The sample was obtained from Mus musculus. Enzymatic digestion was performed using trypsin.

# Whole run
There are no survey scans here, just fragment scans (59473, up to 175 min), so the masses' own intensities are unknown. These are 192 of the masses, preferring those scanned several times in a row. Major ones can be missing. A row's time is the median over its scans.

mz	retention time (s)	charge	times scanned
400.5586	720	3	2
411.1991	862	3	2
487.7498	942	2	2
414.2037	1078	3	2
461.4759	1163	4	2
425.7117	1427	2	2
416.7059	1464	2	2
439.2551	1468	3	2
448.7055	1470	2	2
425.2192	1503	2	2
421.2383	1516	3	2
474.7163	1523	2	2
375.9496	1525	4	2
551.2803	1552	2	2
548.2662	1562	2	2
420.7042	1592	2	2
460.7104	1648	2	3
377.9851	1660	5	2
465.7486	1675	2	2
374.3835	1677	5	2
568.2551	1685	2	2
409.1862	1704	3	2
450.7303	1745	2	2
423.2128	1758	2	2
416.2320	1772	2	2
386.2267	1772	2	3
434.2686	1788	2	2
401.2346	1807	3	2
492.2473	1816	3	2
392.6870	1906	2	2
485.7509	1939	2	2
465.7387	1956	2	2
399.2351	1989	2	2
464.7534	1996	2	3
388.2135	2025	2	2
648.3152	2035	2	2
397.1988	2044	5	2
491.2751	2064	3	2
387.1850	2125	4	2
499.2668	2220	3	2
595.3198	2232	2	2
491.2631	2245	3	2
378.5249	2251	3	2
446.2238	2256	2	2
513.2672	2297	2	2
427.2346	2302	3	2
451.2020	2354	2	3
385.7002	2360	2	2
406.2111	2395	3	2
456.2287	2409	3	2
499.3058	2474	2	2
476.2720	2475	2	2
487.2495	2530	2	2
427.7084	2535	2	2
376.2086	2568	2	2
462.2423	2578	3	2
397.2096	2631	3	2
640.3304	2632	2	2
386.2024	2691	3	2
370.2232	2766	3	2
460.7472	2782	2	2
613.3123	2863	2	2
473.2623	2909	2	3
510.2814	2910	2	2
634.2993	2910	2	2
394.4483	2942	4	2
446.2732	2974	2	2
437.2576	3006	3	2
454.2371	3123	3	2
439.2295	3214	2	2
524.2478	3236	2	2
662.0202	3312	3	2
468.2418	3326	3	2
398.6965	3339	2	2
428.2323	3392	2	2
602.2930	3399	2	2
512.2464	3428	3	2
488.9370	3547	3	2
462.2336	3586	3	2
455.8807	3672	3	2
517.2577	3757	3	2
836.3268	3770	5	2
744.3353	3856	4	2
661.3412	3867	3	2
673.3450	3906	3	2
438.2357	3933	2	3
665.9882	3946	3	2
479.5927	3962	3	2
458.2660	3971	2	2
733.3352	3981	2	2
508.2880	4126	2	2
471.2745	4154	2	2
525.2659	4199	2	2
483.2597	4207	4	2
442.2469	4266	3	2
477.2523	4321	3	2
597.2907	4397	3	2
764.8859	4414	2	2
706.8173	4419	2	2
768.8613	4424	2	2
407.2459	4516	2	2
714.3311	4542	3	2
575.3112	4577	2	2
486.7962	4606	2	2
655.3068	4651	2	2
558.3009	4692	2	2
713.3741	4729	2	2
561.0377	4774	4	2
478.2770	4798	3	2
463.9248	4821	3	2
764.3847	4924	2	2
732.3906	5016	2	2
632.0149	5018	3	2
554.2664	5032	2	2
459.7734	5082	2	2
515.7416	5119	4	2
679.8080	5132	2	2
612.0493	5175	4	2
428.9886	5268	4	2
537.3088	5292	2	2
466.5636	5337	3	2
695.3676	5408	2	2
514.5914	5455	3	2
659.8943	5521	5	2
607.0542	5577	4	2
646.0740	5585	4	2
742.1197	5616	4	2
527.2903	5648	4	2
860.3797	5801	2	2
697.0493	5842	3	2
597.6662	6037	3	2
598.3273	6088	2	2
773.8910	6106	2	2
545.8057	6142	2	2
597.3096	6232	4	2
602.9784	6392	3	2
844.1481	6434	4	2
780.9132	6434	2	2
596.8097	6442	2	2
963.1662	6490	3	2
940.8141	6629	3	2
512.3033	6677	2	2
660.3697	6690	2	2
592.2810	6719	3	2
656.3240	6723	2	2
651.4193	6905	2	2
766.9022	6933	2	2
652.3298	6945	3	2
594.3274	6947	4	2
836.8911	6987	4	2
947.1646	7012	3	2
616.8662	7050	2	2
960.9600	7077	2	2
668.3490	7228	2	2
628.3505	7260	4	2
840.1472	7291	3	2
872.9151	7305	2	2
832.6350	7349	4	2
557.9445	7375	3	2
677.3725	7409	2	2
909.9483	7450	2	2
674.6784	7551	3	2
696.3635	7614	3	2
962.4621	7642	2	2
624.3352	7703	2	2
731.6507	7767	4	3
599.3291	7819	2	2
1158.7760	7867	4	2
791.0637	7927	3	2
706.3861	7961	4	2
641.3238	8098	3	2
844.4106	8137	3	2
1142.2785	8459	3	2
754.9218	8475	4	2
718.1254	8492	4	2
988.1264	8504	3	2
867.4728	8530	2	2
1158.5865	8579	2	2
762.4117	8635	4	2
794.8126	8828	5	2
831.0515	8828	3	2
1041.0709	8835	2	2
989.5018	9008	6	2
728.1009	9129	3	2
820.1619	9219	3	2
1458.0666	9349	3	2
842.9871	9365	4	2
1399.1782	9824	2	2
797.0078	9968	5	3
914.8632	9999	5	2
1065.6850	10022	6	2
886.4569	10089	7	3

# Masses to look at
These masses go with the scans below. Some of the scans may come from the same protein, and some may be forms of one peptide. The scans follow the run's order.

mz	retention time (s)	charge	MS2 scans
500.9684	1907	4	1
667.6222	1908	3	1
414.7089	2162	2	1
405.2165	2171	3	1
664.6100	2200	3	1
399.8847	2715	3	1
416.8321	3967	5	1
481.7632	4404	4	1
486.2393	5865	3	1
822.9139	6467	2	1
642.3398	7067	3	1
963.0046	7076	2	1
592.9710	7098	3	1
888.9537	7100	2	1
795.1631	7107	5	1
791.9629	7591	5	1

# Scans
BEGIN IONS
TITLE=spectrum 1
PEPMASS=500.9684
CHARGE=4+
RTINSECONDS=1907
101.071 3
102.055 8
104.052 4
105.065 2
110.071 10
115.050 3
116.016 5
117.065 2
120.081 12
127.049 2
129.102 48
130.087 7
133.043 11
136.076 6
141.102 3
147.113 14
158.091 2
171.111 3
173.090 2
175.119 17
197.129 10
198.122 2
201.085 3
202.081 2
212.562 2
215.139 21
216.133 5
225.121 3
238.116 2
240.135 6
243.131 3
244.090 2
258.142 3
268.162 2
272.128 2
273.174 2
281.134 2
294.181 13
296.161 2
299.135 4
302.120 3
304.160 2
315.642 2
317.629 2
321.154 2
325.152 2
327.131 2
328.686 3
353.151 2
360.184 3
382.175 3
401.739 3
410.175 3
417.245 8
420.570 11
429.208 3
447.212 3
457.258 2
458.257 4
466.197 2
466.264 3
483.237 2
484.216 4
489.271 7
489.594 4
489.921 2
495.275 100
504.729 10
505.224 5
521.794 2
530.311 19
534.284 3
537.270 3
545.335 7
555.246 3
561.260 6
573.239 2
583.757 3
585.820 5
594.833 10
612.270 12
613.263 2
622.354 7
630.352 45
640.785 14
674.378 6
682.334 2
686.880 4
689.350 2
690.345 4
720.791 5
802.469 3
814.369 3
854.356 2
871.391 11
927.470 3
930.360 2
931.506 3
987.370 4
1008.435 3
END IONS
Top candidate: SKGSSNC(+57.02)GGGTHGYNNEFK (0.99)
Marked peaks: 129.102 = y1-H2O, 640.785 = y12²⁺, 147.113 = y1, 294.181 = y2, 612.270 = y11²⁺, 120.081 = imm(F), 871.391 = y7, 133.043 = imm(C(cam)), 110.071 = imm(H), 504.729 = y8²⁺, 102.055 = imm(E), 130.087 = y1-NH3, 136.076 = imm(Y), 561.260 = b6, 216.133 = b2, 720.791 = y13²⁺, 583.757 = y10²⁺, 1008.435 = y8, 447.212 = b5, 429.208 = b5-H2O, 814.369 = y6, 537.270 = y4, 360.184 = b4, 555.246 = y9²⁺, 198.122 = b2-H2O, 272.128 = b6-H2O²⁺, 281.134 = b6²⁺, 854.356 = b17²⁺

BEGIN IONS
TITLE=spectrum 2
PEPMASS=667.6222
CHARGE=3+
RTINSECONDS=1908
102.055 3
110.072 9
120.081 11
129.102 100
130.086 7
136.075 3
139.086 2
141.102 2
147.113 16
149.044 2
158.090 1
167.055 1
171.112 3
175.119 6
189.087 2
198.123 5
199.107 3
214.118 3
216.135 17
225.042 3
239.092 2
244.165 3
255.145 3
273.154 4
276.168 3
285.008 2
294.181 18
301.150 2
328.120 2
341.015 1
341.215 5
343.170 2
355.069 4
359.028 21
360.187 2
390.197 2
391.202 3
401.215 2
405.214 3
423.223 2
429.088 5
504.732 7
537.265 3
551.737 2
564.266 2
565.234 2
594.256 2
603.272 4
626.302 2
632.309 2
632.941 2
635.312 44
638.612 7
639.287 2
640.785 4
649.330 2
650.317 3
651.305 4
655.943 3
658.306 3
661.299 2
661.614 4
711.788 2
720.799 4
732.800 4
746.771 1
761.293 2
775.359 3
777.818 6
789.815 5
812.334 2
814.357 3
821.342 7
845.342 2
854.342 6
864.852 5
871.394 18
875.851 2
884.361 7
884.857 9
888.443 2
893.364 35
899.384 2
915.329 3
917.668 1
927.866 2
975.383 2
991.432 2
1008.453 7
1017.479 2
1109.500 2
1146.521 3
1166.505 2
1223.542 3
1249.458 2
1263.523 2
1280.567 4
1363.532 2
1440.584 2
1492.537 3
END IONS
Same neutral mass as scan 1, in a different charge state and at about the same time. The peaks in common include scan 1's y1, y2, y4, y7, y8, y8²⁺, y12²⁺ and y13²⁺.
Top candidate: SKGSSNC(+57.02)GGGTHGYNNEFK (0.99)
Marked peaks: 129.102 = y1-H2O, 893.364 = y17²⁺, 294.181 = y2, 871.394 = y7, 216.135 = b2, 147.113 = y1, 120.081 = imm(F), 884.857 = y17-NH3²⁺, 110.072 = imm(H), 638.612 = y18³⁺, 130.086 = y1-NH3, 1008.453 = y8, 821.342 = y15²⁺, 504.732 = y8²⁺, 884.361 = y17-H2O²⁺, 777.818 = y14²⁺, 854.342 = b17²⁺, 864.852 = y16²⁺, 789.815 = b16²⁺, 198.123 = b2-H2O, 640.785 = y12²⁺, 720.799 = y13²⁺, 1280.567 = y12, 651.305 = y5, 603.272 = y11-H2O²⁺, 661.614 = parent-H2O³⁺, 732.800 = b15²⁺, 273.154 = b3, 1223.542 = y11, 199.107 = b2-NH3, 102.055 = imm(E), 537.265 = y4, 276.168 = y2-H2O, 136.075 = imm(Y), 405.214 = y3-H2O, 255.145 = b3-H2O, 991.432 = y8-NH3, 1263.523 = y12-NH3, 845.342 = b17-H2O²⁺, 927.866 = b18²⁺, 1109.500 = y9, 1166.505 = y10, 1440.584 = y13, 812.334 = y15-H2O²⁺, 761.293 = b8-NH3, 360.187 = b4, 711.788 = y13-H2O²⁺, 975.383 = b11-H2O, 423.223 = y3

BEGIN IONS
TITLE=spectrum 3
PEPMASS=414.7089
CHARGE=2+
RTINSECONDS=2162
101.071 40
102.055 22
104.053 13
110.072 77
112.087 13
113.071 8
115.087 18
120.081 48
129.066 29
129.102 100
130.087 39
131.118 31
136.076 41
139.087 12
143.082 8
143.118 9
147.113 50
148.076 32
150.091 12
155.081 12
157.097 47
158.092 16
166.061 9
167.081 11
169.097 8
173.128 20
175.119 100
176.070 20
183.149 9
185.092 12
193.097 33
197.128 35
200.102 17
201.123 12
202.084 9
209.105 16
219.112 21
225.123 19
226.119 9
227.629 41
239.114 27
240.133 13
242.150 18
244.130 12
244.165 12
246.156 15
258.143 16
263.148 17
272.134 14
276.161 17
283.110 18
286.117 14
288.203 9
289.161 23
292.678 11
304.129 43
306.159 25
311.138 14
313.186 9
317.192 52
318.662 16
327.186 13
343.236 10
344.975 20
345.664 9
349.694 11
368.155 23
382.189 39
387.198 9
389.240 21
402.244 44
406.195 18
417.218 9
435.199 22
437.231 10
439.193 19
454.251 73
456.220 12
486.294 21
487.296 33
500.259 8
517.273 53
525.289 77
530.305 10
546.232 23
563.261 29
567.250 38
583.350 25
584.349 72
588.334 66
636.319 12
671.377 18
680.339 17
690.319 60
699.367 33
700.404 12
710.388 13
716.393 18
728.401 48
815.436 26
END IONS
Top candidate: (+27.99)-FQAHAAR (0.90)
Marked peaks: 175.119 = y1, 110.072 = imm(H), 525.289 = y5, 454.251 = y4, 317.192 = y3, 120.081 = imm(F), 304.129 = b2, 227.629 = y4²⁺, 101.071 = imm(Q), 148.076 = a1, 176.070 = b1, 406.195 = parent-NH3²⁺, 263.148 = y5²⁺, 318.662 = y6-NH3²⁺, 158.092 = y1-NH3, 246.156 = y2, 286.117 = b2-H2O, 112.087 = imm(R-NH3), 636.319 = y6-NH3

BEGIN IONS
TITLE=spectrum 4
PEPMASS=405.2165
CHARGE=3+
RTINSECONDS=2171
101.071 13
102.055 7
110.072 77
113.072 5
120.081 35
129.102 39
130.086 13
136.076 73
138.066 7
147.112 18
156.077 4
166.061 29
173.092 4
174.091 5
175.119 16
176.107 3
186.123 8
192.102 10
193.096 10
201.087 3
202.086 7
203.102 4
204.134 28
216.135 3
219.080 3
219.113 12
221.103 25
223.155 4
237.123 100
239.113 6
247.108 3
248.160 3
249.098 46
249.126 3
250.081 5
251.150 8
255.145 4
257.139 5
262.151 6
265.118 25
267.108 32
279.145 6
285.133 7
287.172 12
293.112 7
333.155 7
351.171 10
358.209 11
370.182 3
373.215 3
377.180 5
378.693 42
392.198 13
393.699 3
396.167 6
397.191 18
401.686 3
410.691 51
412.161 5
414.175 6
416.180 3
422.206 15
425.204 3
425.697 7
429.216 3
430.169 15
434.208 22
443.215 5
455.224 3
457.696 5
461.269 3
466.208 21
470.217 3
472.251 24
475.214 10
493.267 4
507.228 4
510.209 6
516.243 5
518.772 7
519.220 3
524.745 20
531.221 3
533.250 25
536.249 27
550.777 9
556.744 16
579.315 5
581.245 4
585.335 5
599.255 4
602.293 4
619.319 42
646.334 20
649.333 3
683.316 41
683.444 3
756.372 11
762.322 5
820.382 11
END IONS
Top candidate: IDKAHLM(+15.99)VDR (0.90)
Marked peaks: 110.072 = imm(H), 536.249 = y4, 472.251 = y4-CH4SO, 175.119 = y1, 550.777 = y9²⁺, 585.335 = y5-CH4SO, 493.267 = y8²⁺, 649.333 = y5, 393.699 = y6²⁺, 461.269 = y8-CH4SO²⁺, 519.220 = y4-NH3, 429.216 = y7²⁺

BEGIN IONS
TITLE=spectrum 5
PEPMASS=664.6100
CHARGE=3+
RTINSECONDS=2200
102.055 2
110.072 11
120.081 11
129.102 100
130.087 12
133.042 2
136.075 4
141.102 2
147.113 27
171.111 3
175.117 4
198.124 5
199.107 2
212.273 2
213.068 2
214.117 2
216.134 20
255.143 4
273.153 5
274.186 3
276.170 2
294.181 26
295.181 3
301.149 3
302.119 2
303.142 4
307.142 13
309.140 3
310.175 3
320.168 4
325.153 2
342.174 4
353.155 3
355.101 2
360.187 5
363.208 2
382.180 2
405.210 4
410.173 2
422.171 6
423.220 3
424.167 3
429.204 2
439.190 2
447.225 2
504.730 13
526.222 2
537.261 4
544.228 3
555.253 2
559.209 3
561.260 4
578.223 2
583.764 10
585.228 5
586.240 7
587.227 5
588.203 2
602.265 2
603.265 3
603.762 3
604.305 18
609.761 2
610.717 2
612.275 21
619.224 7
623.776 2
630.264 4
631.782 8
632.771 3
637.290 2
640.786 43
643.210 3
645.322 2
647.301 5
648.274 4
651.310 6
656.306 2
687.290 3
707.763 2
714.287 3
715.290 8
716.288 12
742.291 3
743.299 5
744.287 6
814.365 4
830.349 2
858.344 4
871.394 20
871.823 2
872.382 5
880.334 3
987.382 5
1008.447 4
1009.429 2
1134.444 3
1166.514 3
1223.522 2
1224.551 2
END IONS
Against scan 1, this peptide measures about 9.04 Da lighter. Recurring here: scan 1's y6, y7, y8, y8²⁺, y9²⁺, y10²⁺, y11²⁺ and y12²⁺. Moved by the same mass, divided by the ion's charge: scan 1's y13²⁺ to 716.288.
Top candidate: SKGSSNC(+47.98)GGGTHGYNNEFK (0.90)
Marked peaks: 129.102 = y1-H2O, 640.786 = y12²⁺, 147.113 = y1, 294.181 = y2, 612.275 = y11²⁺, 216.134 = b2, 871.394 = y7, 504.730 = y8²⁺, 130.087 = y1-NH3, 716.288 = y13²⁺, 120.081 = imm(F), 110.072 = imm(H), 583.764 = y10²⁺, 631.782 = y12-H2O²⁺, 651.310 = y5, 198.124 = b2-H2O, 360.187 = b4, 273.153 = b3, 136.075 = imm(Y), 255.143 = b3-H2O, 405.210 = y3-H2O, 1008.447 = y8, 537.261 = y4, 342.174 = b4-H2O, 561.260 = b6, 814.365 = y6, 423.220 = y3, 603.762 = y11-NH3²⁺, 1166.514 = y10, 603.265 = y11-H2O²⁺, 880.334 = y17-NH3²⁺, 544.228 = b6-NH3, 353.155 = internal-GGTH, 707.763 = y13-NH3²⁺, 199.107 = b2-NH3, 276.170 = y2-H2O, 102.055 = imm(E), 555.253 = y9²⁺, 429.204 = b5-H2O, 447.225 = b5

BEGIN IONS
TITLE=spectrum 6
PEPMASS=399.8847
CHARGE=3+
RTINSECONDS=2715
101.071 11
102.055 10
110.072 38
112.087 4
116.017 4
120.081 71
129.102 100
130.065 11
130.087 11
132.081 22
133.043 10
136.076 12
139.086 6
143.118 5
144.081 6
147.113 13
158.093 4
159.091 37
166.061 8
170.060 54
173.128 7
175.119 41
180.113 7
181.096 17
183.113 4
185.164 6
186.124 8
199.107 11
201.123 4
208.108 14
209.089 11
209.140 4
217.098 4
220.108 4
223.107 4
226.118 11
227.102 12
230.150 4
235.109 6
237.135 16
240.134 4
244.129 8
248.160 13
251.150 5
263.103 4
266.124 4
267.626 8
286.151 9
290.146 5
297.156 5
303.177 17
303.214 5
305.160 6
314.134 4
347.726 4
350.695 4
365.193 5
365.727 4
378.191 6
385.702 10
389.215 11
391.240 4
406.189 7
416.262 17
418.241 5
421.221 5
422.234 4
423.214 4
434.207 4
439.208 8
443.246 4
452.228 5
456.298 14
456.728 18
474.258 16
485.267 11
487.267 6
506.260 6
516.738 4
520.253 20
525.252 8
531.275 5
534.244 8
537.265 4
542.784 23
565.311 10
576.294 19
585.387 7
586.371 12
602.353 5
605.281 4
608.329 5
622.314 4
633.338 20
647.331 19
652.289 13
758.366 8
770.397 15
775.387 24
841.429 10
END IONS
Relative to scan 4, the neutral mass is about 16.00 Da lighter. Shared peaks include scan 4's y1. Shifted by that mass, divided by the ion's charge: scan 4's y4 to 520.253, y5 to 633.338, y6²⁺ to 385.702, y7²⁺ to 421.221, y8²⁺ to 485.267.
Top candidate: IDKAHLMVDR (0.99)
Marked peaks: 175.119 = y1, 110.072 = imm(H), 542.784 = y9²⁺, 520.253 = y4, 633.338 = y5, 770.397 = y6, 485.267 = y8²⁺, 389.215 = y3, 385.702 = y6²⁺, 841.429 = y7, 565.311 = b5, 290.146 = y2, 421.221 = y7²⁺, 201.123 = a2, 112.087 = imm(R-NH3), 158.093 = y1-NH3
Apparently also in the isolation window: WVHQAC(+57.02)LQR [z=3] - 303.177 = y2, 416.262 = y3, 423.214 = b3, 576.294 = y4, 647.331 = y5, 775.387 = y6

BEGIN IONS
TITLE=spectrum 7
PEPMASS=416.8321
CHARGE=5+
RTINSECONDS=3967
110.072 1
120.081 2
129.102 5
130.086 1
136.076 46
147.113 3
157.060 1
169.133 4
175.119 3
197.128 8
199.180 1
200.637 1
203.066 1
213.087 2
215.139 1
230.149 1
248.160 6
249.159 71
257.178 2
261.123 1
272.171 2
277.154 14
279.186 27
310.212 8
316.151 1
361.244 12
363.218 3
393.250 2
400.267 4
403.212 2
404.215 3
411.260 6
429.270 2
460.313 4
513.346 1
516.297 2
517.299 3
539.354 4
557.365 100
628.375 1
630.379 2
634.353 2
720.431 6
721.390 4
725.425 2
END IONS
Top candidate: KPDQHFKPYLTPDLPKR (0.90)
Marked peaks: 136.076 = imm(Y), 400.267 = y3, 363.218 = y6²⁺, 175.119 = y1, 120.081 = imm(F), 257.178 = y4²⁺, 725.425 = y6, 513.346 = y4, 200.637 = y3²⁺, 628.375 = y5, 110.072 = imm(H)
Apparently also in the isolation window: LYPVLTK [z=2] - 147.113 = y1, 248.160 = y2, 277.154 = b2, 361.244 = y3, 460.313 = y4, 557.365 = y5, 720.431 = y6

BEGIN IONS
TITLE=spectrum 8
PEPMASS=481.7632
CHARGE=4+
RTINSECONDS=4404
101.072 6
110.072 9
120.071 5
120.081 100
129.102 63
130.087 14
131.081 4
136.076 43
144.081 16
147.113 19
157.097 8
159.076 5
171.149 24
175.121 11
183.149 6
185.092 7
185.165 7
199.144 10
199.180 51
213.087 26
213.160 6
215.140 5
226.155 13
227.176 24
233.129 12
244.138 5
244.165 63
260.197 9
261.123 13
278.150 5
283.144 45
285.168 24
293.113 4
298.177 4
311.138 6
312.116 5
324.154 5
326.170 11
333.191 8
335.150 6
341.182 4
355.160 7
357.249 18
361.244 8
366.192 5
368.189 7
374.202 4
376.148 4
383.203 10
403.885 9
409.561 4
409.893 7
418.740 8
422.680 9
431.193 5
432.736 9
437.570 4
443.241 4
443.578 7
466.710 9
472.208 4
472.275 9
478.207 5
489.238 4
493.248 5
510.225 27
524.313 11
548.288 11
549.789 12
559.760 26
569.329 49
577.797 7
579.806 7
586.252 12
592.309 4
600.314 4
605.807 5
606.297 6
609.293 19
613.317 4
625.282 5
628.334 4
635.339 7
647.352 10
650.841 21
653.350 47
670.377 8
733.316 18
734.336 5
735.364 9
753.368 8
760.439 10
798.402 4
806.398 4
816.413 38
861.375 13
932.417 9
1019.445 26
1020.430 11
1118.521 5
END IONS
Compared with scan 7, this peptide measures about 156.10 Da lighter. Moved by the same mass, divided by the ion's charge: scan 7's y3 to 244.165 (y2 here), y4 to 357.249 (y3 here), y5 to 472.275 (y4 here), y6 to 569.329 (y5 here), y6²⁺ to 285.168 (y5²⁺ here).
Top candidate: KPDQHFKPYLTPDLPK (0.99)
Marked peaks: 120.081 = imm(F), 129.102 = y1-H2O, 244.165 = y2, 569.329 = y5, 653.350 = y6-NH3, 136.076 = imm(Y), 285.168 = y5²⁺, 147.113 = y1, 357.249 = y3, 130.087 = y1-NH3, 226.155 = b2, 326.170 = internal-PDL, 110.072 = imm(H), 472.275 = y4, 735.364 = b6-H2O, 753.368 = b6, 670.377 = y6, 101.072 = imm(Q), 606.297 = b5, 478.207 = internal-PDQH, 324.154 = b3-NH3, 341.182 = b3
Apparently also in the isolation window: LLVVSAQFNHC(+57.02)R [z=3] - 175.121 = y1, 227.176 = b2, 335.150 = y2, 472.208 = y3, 586.252 = y4, 733.316 = y5, 861.375 = y6, 932.417 = y7, 1019.445 = y8, 1118.521 = y9

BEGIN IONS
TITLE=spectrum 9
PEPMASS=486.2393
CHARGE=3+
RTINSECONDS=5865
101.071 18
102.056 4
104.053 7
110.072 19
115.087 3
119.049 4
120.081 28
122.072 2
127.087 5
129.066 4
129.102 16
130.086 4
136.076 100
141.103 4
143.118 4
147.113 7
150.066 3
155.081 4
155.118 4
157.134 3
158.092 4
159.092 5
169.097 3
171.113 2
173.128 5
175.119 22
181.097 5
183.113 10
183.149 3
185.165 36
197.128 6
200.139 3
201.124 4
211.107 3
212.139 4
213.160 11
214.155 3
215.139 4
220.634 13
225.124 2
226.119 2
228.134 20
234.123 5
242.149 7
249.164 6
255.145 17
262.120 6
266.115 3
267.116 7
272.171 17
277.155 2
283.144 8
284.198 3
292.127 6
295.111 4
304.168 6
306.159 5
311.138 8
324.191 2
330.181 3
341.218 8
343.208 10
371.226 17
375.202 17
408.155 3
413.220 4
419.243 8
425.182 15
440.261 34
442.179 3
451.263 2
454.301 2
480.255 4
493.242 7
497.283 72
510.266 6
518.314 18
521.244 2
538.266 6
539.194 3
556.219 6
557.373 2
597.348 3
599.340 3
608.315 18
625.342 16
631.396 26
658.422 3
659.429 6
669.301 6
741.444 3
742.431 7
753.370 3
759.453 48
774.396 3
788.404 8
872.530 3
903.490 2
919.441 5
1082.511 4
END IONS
Top candidate: INFYMYQGPAPR (0.99)
Marked peaks: 136.076 = imm(Y), 497.283 = y5, 440.261 = y4, 120.081 = imm(F), 175.119 = y1, 228.134 = b2, 608.315 = y6-NH3, 101.071 = imm(Q), 375.202 = b3, 272.171 = y2, 255.145 = y2-NH3, 625.342 = y6, 425.182 = internal-NFY, 220.634 = y4²⁺, 343.208 = y3, 311.138 = internal-FY, 788.404 = y7, 283.144 = internal-FY-CO, 104.053 = imm(M), 267.116 = internal-YM-CO, 262.120 = internal-NF, 292.127 = internal-YQ, 556.219 = internal-NFYM, 538.266 = b4, 669.301 = b5, 919.441 = y8, 234.123 = internal-NF-CO, 127.087 = internal-GP-CO, 158.092 = y1-NH3, 295.111 = internal-YM, 1082.511 = y9, 155.081 = internal-GP, 141.103 = internal-PA-CO, 480.255 = y5-NH3, 211.107 = b2-NH3, 169.097 = internal-PA, 442.179 = internal-FYM, 200.139 = a2, 226.119 = internal-GPA, 521.244 = b4-NH3

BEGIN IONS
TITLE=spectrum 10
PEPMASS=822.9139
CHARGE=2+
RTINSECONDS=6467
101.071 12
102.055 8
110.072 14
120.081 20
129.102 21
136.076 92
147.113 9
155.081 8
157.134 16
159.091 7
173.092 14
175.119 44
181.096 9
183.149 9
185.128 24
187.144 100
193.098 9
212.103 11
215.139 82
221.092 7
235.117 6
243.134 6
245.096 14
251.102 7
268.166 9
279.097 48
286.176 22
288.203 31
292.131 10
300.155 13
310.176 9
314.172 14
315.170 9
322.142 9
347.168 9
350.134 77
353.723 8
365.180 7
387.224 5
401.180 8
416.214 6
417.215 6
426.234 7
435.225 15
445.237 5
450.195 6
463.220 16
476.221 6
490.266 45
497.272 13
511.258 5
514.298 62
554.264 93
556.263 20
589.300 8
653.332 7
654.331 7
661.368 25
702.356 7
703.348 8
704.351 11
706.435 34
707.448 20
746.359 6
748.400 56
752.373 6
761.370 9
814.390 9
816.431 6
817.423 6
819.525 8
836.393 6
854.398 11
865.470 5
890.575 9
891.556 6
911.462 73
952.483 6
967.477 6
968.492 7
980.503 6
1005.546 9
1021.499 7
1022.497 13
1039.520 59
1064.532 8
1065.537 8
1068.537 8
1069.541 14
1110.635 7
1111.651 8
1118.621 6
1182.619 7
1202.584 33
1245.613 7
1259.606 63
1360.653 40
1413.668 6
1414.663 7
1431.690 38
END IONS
Top candidate: YDALITSN(+0.98)LVPM(+15.99)YK (0.80); or YDALITSN(+0.98)LVP(+15.99)MYK (0.15)
Marked peaks, taking the likeliest candidate: 554.264 = y4, 136.076 = imm(Y), 350.134 = b3, 279.097 = b2, 490.266 = y4-CH4SO, 129.102 = y1-H2O, 463.220 = b4, 435.225 = a4, 300.155 = internal-DAL, 147.113 = y1, 310.176 = y2, 322.142 = a3, 1182.619 = y10, 251.102 = a2, 653.332 = y5

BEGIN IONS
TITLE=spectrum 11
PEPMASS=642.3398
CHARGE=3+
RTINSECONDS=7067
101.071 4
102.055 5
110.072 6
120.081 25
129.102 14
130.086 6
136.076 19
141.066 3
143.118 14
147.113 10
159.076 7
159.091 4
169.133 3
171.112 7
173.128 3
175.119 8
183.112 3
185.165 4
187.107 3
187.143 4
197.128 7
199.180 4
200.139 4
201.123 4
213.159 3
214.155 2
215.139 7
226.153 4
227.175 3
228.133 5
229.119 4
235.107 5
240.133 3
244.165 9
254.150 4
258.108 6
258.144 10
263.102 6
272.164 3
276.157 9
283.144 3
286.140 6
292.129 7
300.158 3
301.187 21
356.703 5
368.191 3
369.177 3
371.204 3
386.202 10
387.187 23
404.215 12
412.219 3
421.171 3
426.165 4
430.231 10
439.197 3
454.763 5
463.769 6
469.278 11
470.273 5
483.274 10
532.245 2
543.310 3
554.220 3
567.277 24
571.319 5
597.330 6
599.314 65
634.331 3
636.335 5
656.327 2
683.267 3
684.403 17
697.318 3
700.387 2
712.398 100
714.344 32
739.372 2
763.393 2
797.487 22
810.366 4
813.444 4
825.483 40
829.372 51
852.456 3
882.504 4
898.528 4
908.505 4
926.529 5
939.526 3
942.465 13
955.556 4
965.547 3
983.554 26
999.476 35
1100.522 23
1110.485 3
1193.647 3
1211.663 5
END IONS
Top candidate: VRDVELLTGLDFYQEK (0.99)
Marked peaks: 712.398 = b6, 599.314 = b5, 829.372 = y6, 825.483 = b7, 999.476 = y8, 714.344 = y5, 983.554 = b9, 120.081 = b2-NH3²⁺, 567.277 = y4, 1100.522 = y9, 387.187 = y3-NH3, 797.487 = a7, 136.076 = imm(Y), 684.403 = a6, 143.118 = internal-GL-CO, 129.102 = y1-H2O, 942.465 = y7, 404.215 = y3, 386.202 = y3-H2O, 483.274 = b9-H2O²⁺, 258.144 = y2-H2O, 147.113 = y1, 276.157 = y2, 197.128 = internal-LT-H2O, 215.139 = internal-LT, 292.129 = internal-YQ, 159.076 = internal-TG, 171.112 = internal-GL, 463.769 = b8²⁺, 130.086 = y1-NH3, 263.102 = internal-DF, 597.330 = b11-H2O²⁺, 286.140 = internal-GLD, 258.108 = internal-QE, 454.763 = b8-H2O²⁺, 926.529 = b8, 470.273 = b4, 1211.663 = b11, 102.055 = imm(E), 571.319 = a5, 235.107 = internal-DF-CO, 636.335 = parent-H2O³⁺, 356.703 = b6²⁺, 199.180 = internal-LL-CO, 955.556 = a9, 229.119 = internal-VE, 426.165 = internal-DFY, 101.071 = imm(Q), 187.143 = internal-LT-CO, 201.123 = internal-VE-CO, 439.197 = internal-FYQ, 697.318 = y5-NH3, 371.204 = b3, 227.175 = internal-LL, 421.171 = internal-YQE, 1193.647 = b11-H2O, 141.066 = internal-TG-H2O, 965.547 = b9-H2O, 300.158 = b5²⁺

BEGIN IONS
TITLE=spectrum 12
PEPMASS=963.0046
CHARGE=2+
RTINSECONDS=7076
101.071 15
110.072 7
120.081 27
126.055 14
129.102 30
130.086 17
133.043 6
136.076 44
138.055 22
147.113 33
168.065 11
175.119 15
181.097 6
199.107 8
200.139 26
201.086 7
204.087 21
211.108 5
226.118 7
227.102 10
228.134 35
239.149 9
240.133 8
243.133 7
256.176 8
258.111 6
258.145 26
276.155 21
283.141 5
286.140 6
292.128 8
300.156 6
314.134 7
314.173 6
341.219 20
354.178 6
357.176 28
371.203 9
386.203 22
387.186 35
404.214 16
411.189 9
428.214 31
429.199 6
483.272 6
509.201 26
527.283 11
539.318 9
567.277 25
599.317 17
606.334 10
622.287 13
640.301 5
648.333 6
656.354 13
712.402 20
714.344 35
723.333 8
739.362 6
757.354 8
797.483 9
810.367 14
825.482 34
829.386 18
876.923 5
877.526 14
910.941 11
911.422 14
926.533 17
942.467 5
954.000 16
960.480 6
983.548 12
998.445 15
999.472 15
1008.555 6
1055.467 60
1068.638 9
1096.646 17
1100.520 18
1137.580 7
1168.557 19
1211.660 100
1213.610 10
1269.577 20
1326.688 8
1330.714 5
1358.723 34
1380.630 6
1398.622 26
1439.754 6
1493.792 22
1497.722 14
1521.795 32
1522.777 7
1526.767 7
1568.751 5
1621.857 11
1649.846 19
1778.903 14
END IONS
Same neutral mass as scan 11, in a different charge state and at about the same time. Shared peaks include scan 11's y2, y3, y4, y5, y6, y7, y8 and y9.
Top candidate: VRDVELLTGLDFYQEK (0.99)
Marked peaks: 1211.660 = b11, 136.076 = imm(Y), 387.186 = y3-NH3, 714.344 = y5, 1358.723 = b12, 825.482 = b7, 147.113 = y1, 1521.795 = b13, 129.102 = y1-H2O, 120.081 = imm(F), 258.145 = y2-H2O, 567.277 = y4, 386.203 = y3-H2O, 1493.792 = a13, 276.155 = y2, 712.402 = b6, 1649.846 = b14, 1100.520 = y9, 829.386 = y6, 1096.646 = b10, 926.533 = b8, 599.317 = b5, 130.086 = y1-NH3, 954.000 = parent-H2O²⁺, 404.214 = y3, 999.472 = y8, 101.071 = imm(Q), 1778.903 = b15, 983.548 = b9, 1621.857 = a14, 606.334 = b11²⁺, 1213.610 = y10, 1068.638 = a10, 239.149 = b2-NH3, 371.203 = b3, 797.483 = a7, 256.176 = b2, 292.128 = internal-YQ, 1326.688 = y11, 243.133 = internal-EL, 483.272 = b9-H2O²⁺, 354.178 = b3-NH3, 286.140 = internal-GLD, 942.467 = y7

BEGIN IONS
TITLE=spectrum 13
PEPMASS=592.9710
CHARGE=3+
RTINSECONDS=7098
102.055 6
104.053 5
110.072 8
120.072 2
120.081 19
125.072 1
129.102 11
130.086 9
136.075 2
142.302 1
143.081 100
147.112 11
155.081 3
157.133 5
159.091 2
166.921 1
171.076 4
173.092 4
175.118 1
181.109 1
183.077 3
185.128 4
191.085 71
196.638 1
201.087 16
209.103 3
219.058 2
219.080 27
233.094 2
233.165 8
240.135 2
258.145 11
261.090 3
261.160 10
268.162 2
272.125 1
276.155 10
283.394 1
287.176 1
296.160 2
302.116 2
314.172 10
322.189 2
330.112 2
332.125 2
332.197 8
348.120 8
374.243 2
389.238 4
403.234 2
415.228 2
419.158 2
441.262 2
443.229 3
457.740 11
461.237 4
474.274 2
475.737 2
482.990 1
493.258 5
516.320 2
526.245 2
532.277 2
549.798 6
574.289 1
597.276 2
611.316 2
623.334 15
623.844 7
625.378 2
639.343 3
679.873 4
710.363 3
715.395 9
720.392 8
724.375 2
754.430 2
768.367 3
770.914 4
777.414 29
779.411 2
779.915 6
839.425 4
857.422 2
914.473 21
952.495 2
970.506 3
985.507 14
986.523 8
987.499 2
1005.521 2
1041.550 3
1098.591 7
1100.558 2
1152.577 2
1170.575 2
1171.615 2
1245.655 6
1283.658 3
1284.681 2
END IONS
Top candidate: SMEAIFLAHGPSFIEK (0.99)
Marked peaks: 191.085 = a2, 777.414 = y7, 219.080 = b2, 914.473 = y8, 120.081 = imm(F), 201.087 = internal-EA, 623.334 = y5, 985.507 = y9, 457.740 = y8²⁺, 147.112 = y1, 258.145 = y2-H2O, 129.102 = y1-H2O, 261.160 = internal-IF, 314.172 = internal-EAI, 276.155 = y2, 130.086 = y1-NH3, 715.395 = y13²⁺, 233.165 = internal-IF-CO, 110.072 = imm(H), 720.392 = y6, 348.120 = b3, 332.197 = internal-AIF, 1098.591 = y10, 549.798 = y10²⁺, 1245.655 = y11, 779.915 = y14²⁺, 102.055 = imm(E), 157.133 = internal-AI-CO, 493.258 = y9²⁺, 104.053 = imm(M), 679.873 = y12²⁺, 461.237 = internal-EAIF, 185.128 = internal-AI, 389.238 = y3, 770.914 = y14-H2O²⁺, 173.092 = internal-EA-CO, 261.090 = internal-ME, 209.103 = internal-AH, 183.077 = internal-EA-H2O, 155.081 = internal-GP, 322.189 = internal-LAH, 419.158 = b4, 374.243 = internal-IFL, 233.094 = internal-ME-CO, 296.160 = internal-EAI-H2O, 332.125 = internal-MEA, 330.112 = b3-H2O, 574.289 = internal-PSFIE, 181.109 = internal-AH-CO

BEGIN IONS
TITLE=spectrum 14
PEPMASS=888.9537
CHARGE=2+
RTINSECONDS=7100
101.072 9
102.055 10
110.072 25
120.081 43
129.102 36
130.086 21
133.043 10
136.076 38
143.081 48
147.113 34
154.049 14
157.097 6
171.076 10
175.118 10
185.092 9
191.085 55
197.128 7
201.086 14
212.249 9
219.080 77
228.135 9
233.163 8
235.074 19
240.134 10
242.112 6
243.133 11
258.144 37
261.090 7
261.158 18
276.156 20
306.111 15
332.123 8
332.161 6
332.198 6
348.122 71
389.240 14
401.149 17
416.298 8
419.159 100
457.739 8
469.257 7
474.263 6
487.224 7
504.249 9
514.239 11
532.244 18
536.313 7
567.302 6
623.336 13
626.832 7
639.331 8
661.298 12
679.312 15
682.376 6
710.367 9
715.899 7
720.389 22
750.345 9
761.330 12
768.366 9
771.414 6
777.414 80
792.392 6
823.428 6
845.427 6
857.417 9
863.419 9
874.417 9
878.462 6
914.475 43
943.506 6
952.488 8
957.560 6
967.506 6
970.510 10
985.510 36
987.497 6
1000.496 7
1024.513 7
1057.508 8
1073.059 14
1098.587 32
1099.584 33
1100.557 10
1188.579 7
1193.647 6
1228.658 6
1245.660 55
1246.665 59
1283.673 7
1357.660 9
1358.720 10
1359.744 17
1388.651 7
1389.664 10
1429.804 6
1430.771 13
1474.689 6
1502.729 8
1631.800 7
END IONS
Same neutral mass as scan 13, in a different charge state and at about the same time. Shared peaks include scan 13's y5, y6, y7, y8, y8²⁺, y9, y10 and y11.
Top candidate: SMEAIFLAHGPSFIEK (0.99)
Marked peaks: 419.159 = b4, 777.414 = y7, 219.080 = b2, 348.122 = b3, 1246.665 = y11+i, 191.085 = a2, 1245.660 = y11, 120.081 = imm(F), 914.475 = y8, 258.144 = y2-H2O, 129.102 = y1-H2O, 985.510 = y9, 147.113 = y1, 1099.584 = y10+i, 1098.587 = y10, 110.072 = imm(H), 720.389 = y6, 130.086 = y1-NH3, 276.156 = y2, 532.244 = b5, 261.158 = internal-IF, 401.149 = b4-H2O, 679.312 = b6, 389.240 = y3, 201.086 = internal-EA, 623.336 = y5, 661.298 = b6-H2O, 514.239 = b5-H2O, 243.133 = internal-IE, 1389.664 = b13+i, 1358.720 = y12, 102.055 = imm(E), 863.419 = b8, 504.249 = a5, 185.092 = internal-PS, 233.163 = internal-IF-CO, 1057.508 = b10, 457.739 = y8²⁺, 1000.496 = b9, 536.313 = y4, 1388.651 = b13, 469.257 = internal-FLAH, 261.090 = internal-ME, 1429.804 = y13, 332.161 = internal-PSF, 967.506 = y9-H2O, 242.112 = internal-GPS, 1228.658 = y11-NH3, 845.427 = y15²⁺, 332.198 = internal-AIF, 792.392 = b7, 771.414 = y14-NH3²⁺, 157.097 = internal-PS-CO

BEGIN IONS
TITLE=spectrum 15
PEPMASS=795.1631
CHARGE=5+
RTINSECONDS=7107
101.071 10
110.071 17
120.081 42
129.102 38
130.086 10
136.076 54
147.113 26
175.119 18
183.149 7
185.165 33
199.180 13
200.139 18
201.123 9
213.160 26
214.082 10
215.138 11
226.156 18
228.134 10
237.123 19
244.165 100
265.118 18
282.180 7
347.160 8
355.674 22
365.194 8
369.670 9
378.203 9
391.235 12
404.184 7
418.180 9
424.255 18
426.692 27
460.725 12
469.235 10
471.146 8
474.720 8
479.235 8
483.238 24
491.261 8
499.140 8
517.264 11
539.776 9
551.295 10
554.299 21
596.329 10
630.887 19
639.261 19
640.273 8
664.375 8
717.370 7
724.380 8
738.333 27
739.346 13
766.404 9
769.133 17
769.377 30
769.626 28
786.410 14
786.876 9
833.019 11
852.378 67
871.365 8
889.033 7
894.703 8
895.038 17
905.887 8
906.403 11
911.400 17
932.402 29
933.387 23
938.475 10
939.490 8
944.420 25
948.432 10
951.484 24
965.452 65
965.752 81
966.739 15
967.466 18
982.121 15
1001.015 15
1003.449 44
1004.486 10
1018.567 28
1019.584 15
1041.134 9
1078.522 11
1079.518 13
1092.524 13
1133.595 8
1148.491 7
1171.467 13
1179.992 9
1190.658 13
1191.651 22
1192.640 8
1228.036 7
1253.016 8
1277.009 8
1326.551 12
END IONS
Top candidate: NLHNC(+57.02)VNIIVLADHGM(+15.99)DQTSC(+57.02)DRVEYMTDYFPK (0.70); or NLHNC(+57.02)VNIIVLADHGMDQTSC(+57.02)DRVEYM(+15.99)TDYFPK (0.25)
Marked peaks, taking the likeliest candidate: 244.165 = y2, 852.378 = b7, 965.452 = b8, 136.076 = imm(Y), 120.081 = imm(F), 129.102 = y1-H2O, 932.402 = y23³⁺, 738.333 = b6, 426.692 = b7²⁺, 147.113 = y1, 483.238 = b8²⁺, 554.299 = y4, 639.261 = b5, 200.139 = a2, 226.156 = y2-H2O, 895.038 = y22³⁺+i, 110.071 = imm(H), 1171.467 = y19-NH3²⁺, 391.235 = y3, 130.086 = y1-NH3, 101.071 = imm(Q), 228.134 = b2, 948.432 = b8-NH3, 539.776 = b9²⁺, 418.180 = b7-NH3²⁺, 1179.992 = y19²⁺, 369.670 = b6²⁺, 479.235 = b4, 474.720 = b8-NH3²⁺, 365.194 = b3, 905.887 = y14²⁺, 894.703 = y22³⁺

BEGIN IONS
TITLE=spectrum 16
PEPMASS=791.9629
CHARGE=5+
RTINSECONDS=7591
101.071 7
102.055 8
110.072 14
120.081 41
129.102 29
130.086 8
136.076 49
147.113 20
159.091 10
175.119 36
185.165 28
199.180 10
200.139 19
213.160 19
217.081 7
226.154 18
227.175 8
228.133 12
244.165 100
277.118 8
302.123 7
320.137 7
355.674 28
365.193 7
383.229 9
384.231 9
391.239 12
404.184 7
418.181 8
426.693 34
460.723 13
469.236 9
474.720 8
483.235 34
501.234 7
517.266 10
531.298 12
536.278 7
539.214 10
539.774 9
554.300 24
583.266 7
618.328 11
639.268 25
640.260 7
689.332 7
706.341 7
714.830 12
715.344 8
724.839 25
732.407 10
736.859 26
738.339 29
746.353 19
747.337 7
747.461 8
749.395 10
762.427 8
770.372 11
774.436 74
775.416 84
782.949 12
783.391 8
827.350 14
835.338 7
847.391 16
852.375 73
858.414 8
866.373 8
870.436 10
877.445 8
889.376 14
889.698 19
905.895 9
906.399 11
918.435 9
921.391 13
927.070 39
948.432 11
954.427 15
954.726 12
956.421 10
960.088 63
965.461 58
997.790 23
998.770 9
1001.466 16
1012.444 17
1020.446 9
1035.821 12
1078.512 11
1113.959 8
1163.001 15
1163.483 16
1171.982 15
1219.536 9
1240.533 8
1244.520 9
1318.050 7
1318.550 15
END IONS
Top candidate: NLHNC(+57.02)VNIIVLADHGMDQTSC(+57.02)DRVEYMTDYFPK (0.99)
Marked peaks: 244.165 = y2, 852.375 = b7, 960.088 = y24³⁺, 965.461 = b8, 136.076 = imm(Y), 120.081 = imm(F), 927.070 = y23³⁺, 426.693 = b7²⁺, 483.235 = b8²⁺, 738.339 = b6, 129.102 = y1-H2O, 185.165 = internal-IV-CO, 724.839 = y11²⁺, 639.268 = b5, 554.300 = y4, 997.790 = y25³⁺, 147.113 = y1, 213.160 = internal-IV, 200.139 = a2, 226.154 = y2-H2O, 1163.483 = y19-NH3²⁺, 1163.001 = y19-H2O²⁺, 1171.982 = y19²⁺, 110.072 = imm(H), 827.350 = y20³⁺, 889.376 = y22³⁺, 228.133 = b2, 391.239 = y3, 948.432 = b8-NH3, 770.372 = y6, 906.399 = y14²⁺+i, 956.421 = y15²⁺, 199.180 = internal-II-CO, 539.774 = b9²⁺, 1020.446 = y16²⁺, 905.895 = y14²⁺, 1240.533 = y20²⁺, 418.181 = b7-NH3²⁺, 227.175 = internal-II, 102.055 = imm(E), 474.720 = b8-NH3²⁺, 130.086 = y1-NH3, 320.137 = b5²⁺, 365.193 = b3, 217.081 = internal-TD, 101.071 = imm(Q), 835.338 = b7-NH3
Apparently also in the isolation window: APFSVEFVFESGSAATGGNQASGR [z=3] - 175.119 = y1, 689.332 = y7, 746.353 = y8, 877.445 = b8, 918.435 = y10

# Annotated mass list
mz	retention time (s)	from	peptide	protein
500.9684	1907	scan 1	SKGSSNC(+57.02)GGGTHGYNNEFK	Enpp3
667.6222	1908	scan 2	SKGSSNC(+57.02)GGGTHGYNNEFK	Enpp3
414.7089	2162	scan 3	(+27.99)-FQAHAAR	Enpp3
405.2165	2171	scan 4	IDKAHLM(+15.99)VDR	Enpp3
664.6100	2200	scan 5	SKGSSNC(+47.98)GGGTHGYNNEFK	Enpp3
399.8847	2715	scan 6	IDKAHLMVDR	Enpp3
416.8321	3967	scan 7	KPDQHFKPYLTPDLPKR	Enpp3
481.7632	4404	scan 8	KPDQHFKPYLTPDLPK	Enpp3
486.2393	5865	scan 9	INFYMYQGPAPR	Enpp3
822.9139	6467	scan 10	YDALITSN(+0.98)LVPM(+15.99)YK (site uncertain)	Enpp3
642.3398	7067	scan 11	VRDVELLTGLDFYQEK	Enpp3
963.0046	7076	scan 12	VRDVELLTGLDFYQEK	Enpp3
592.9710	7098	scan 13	SMEAIFLAHGPSFIEK	Enpp3
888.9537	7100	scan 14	SMEAIFLAHGPSFIEK	Enpp3
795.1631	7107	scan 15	NLHNC(+57.02)VNIIVLADHGM(+15.99)DQTSC(+57.02)DRVEYMTDYFPK (site uncertain)	Enpp3
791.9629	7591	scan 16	NLHNC(+57.02)VNIIVLADHGMDQTSC(+57.02)DRVEYMTDYFPK	Enpp3

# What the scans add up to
- Scans 1, 2, 3, 4, 5, 6, 7, 8, 9, 10, 11, 12, 13, 14, 15 and 16: 10 peptides of Ectonucleotide pyrophosphatase/phosphodiesterase family member 3 (Enpp3, Q6DYE8). These scans cover residues 360-404, 430-446, 455-464, 471-505, 705-718 and 831-853 of its 874 residues.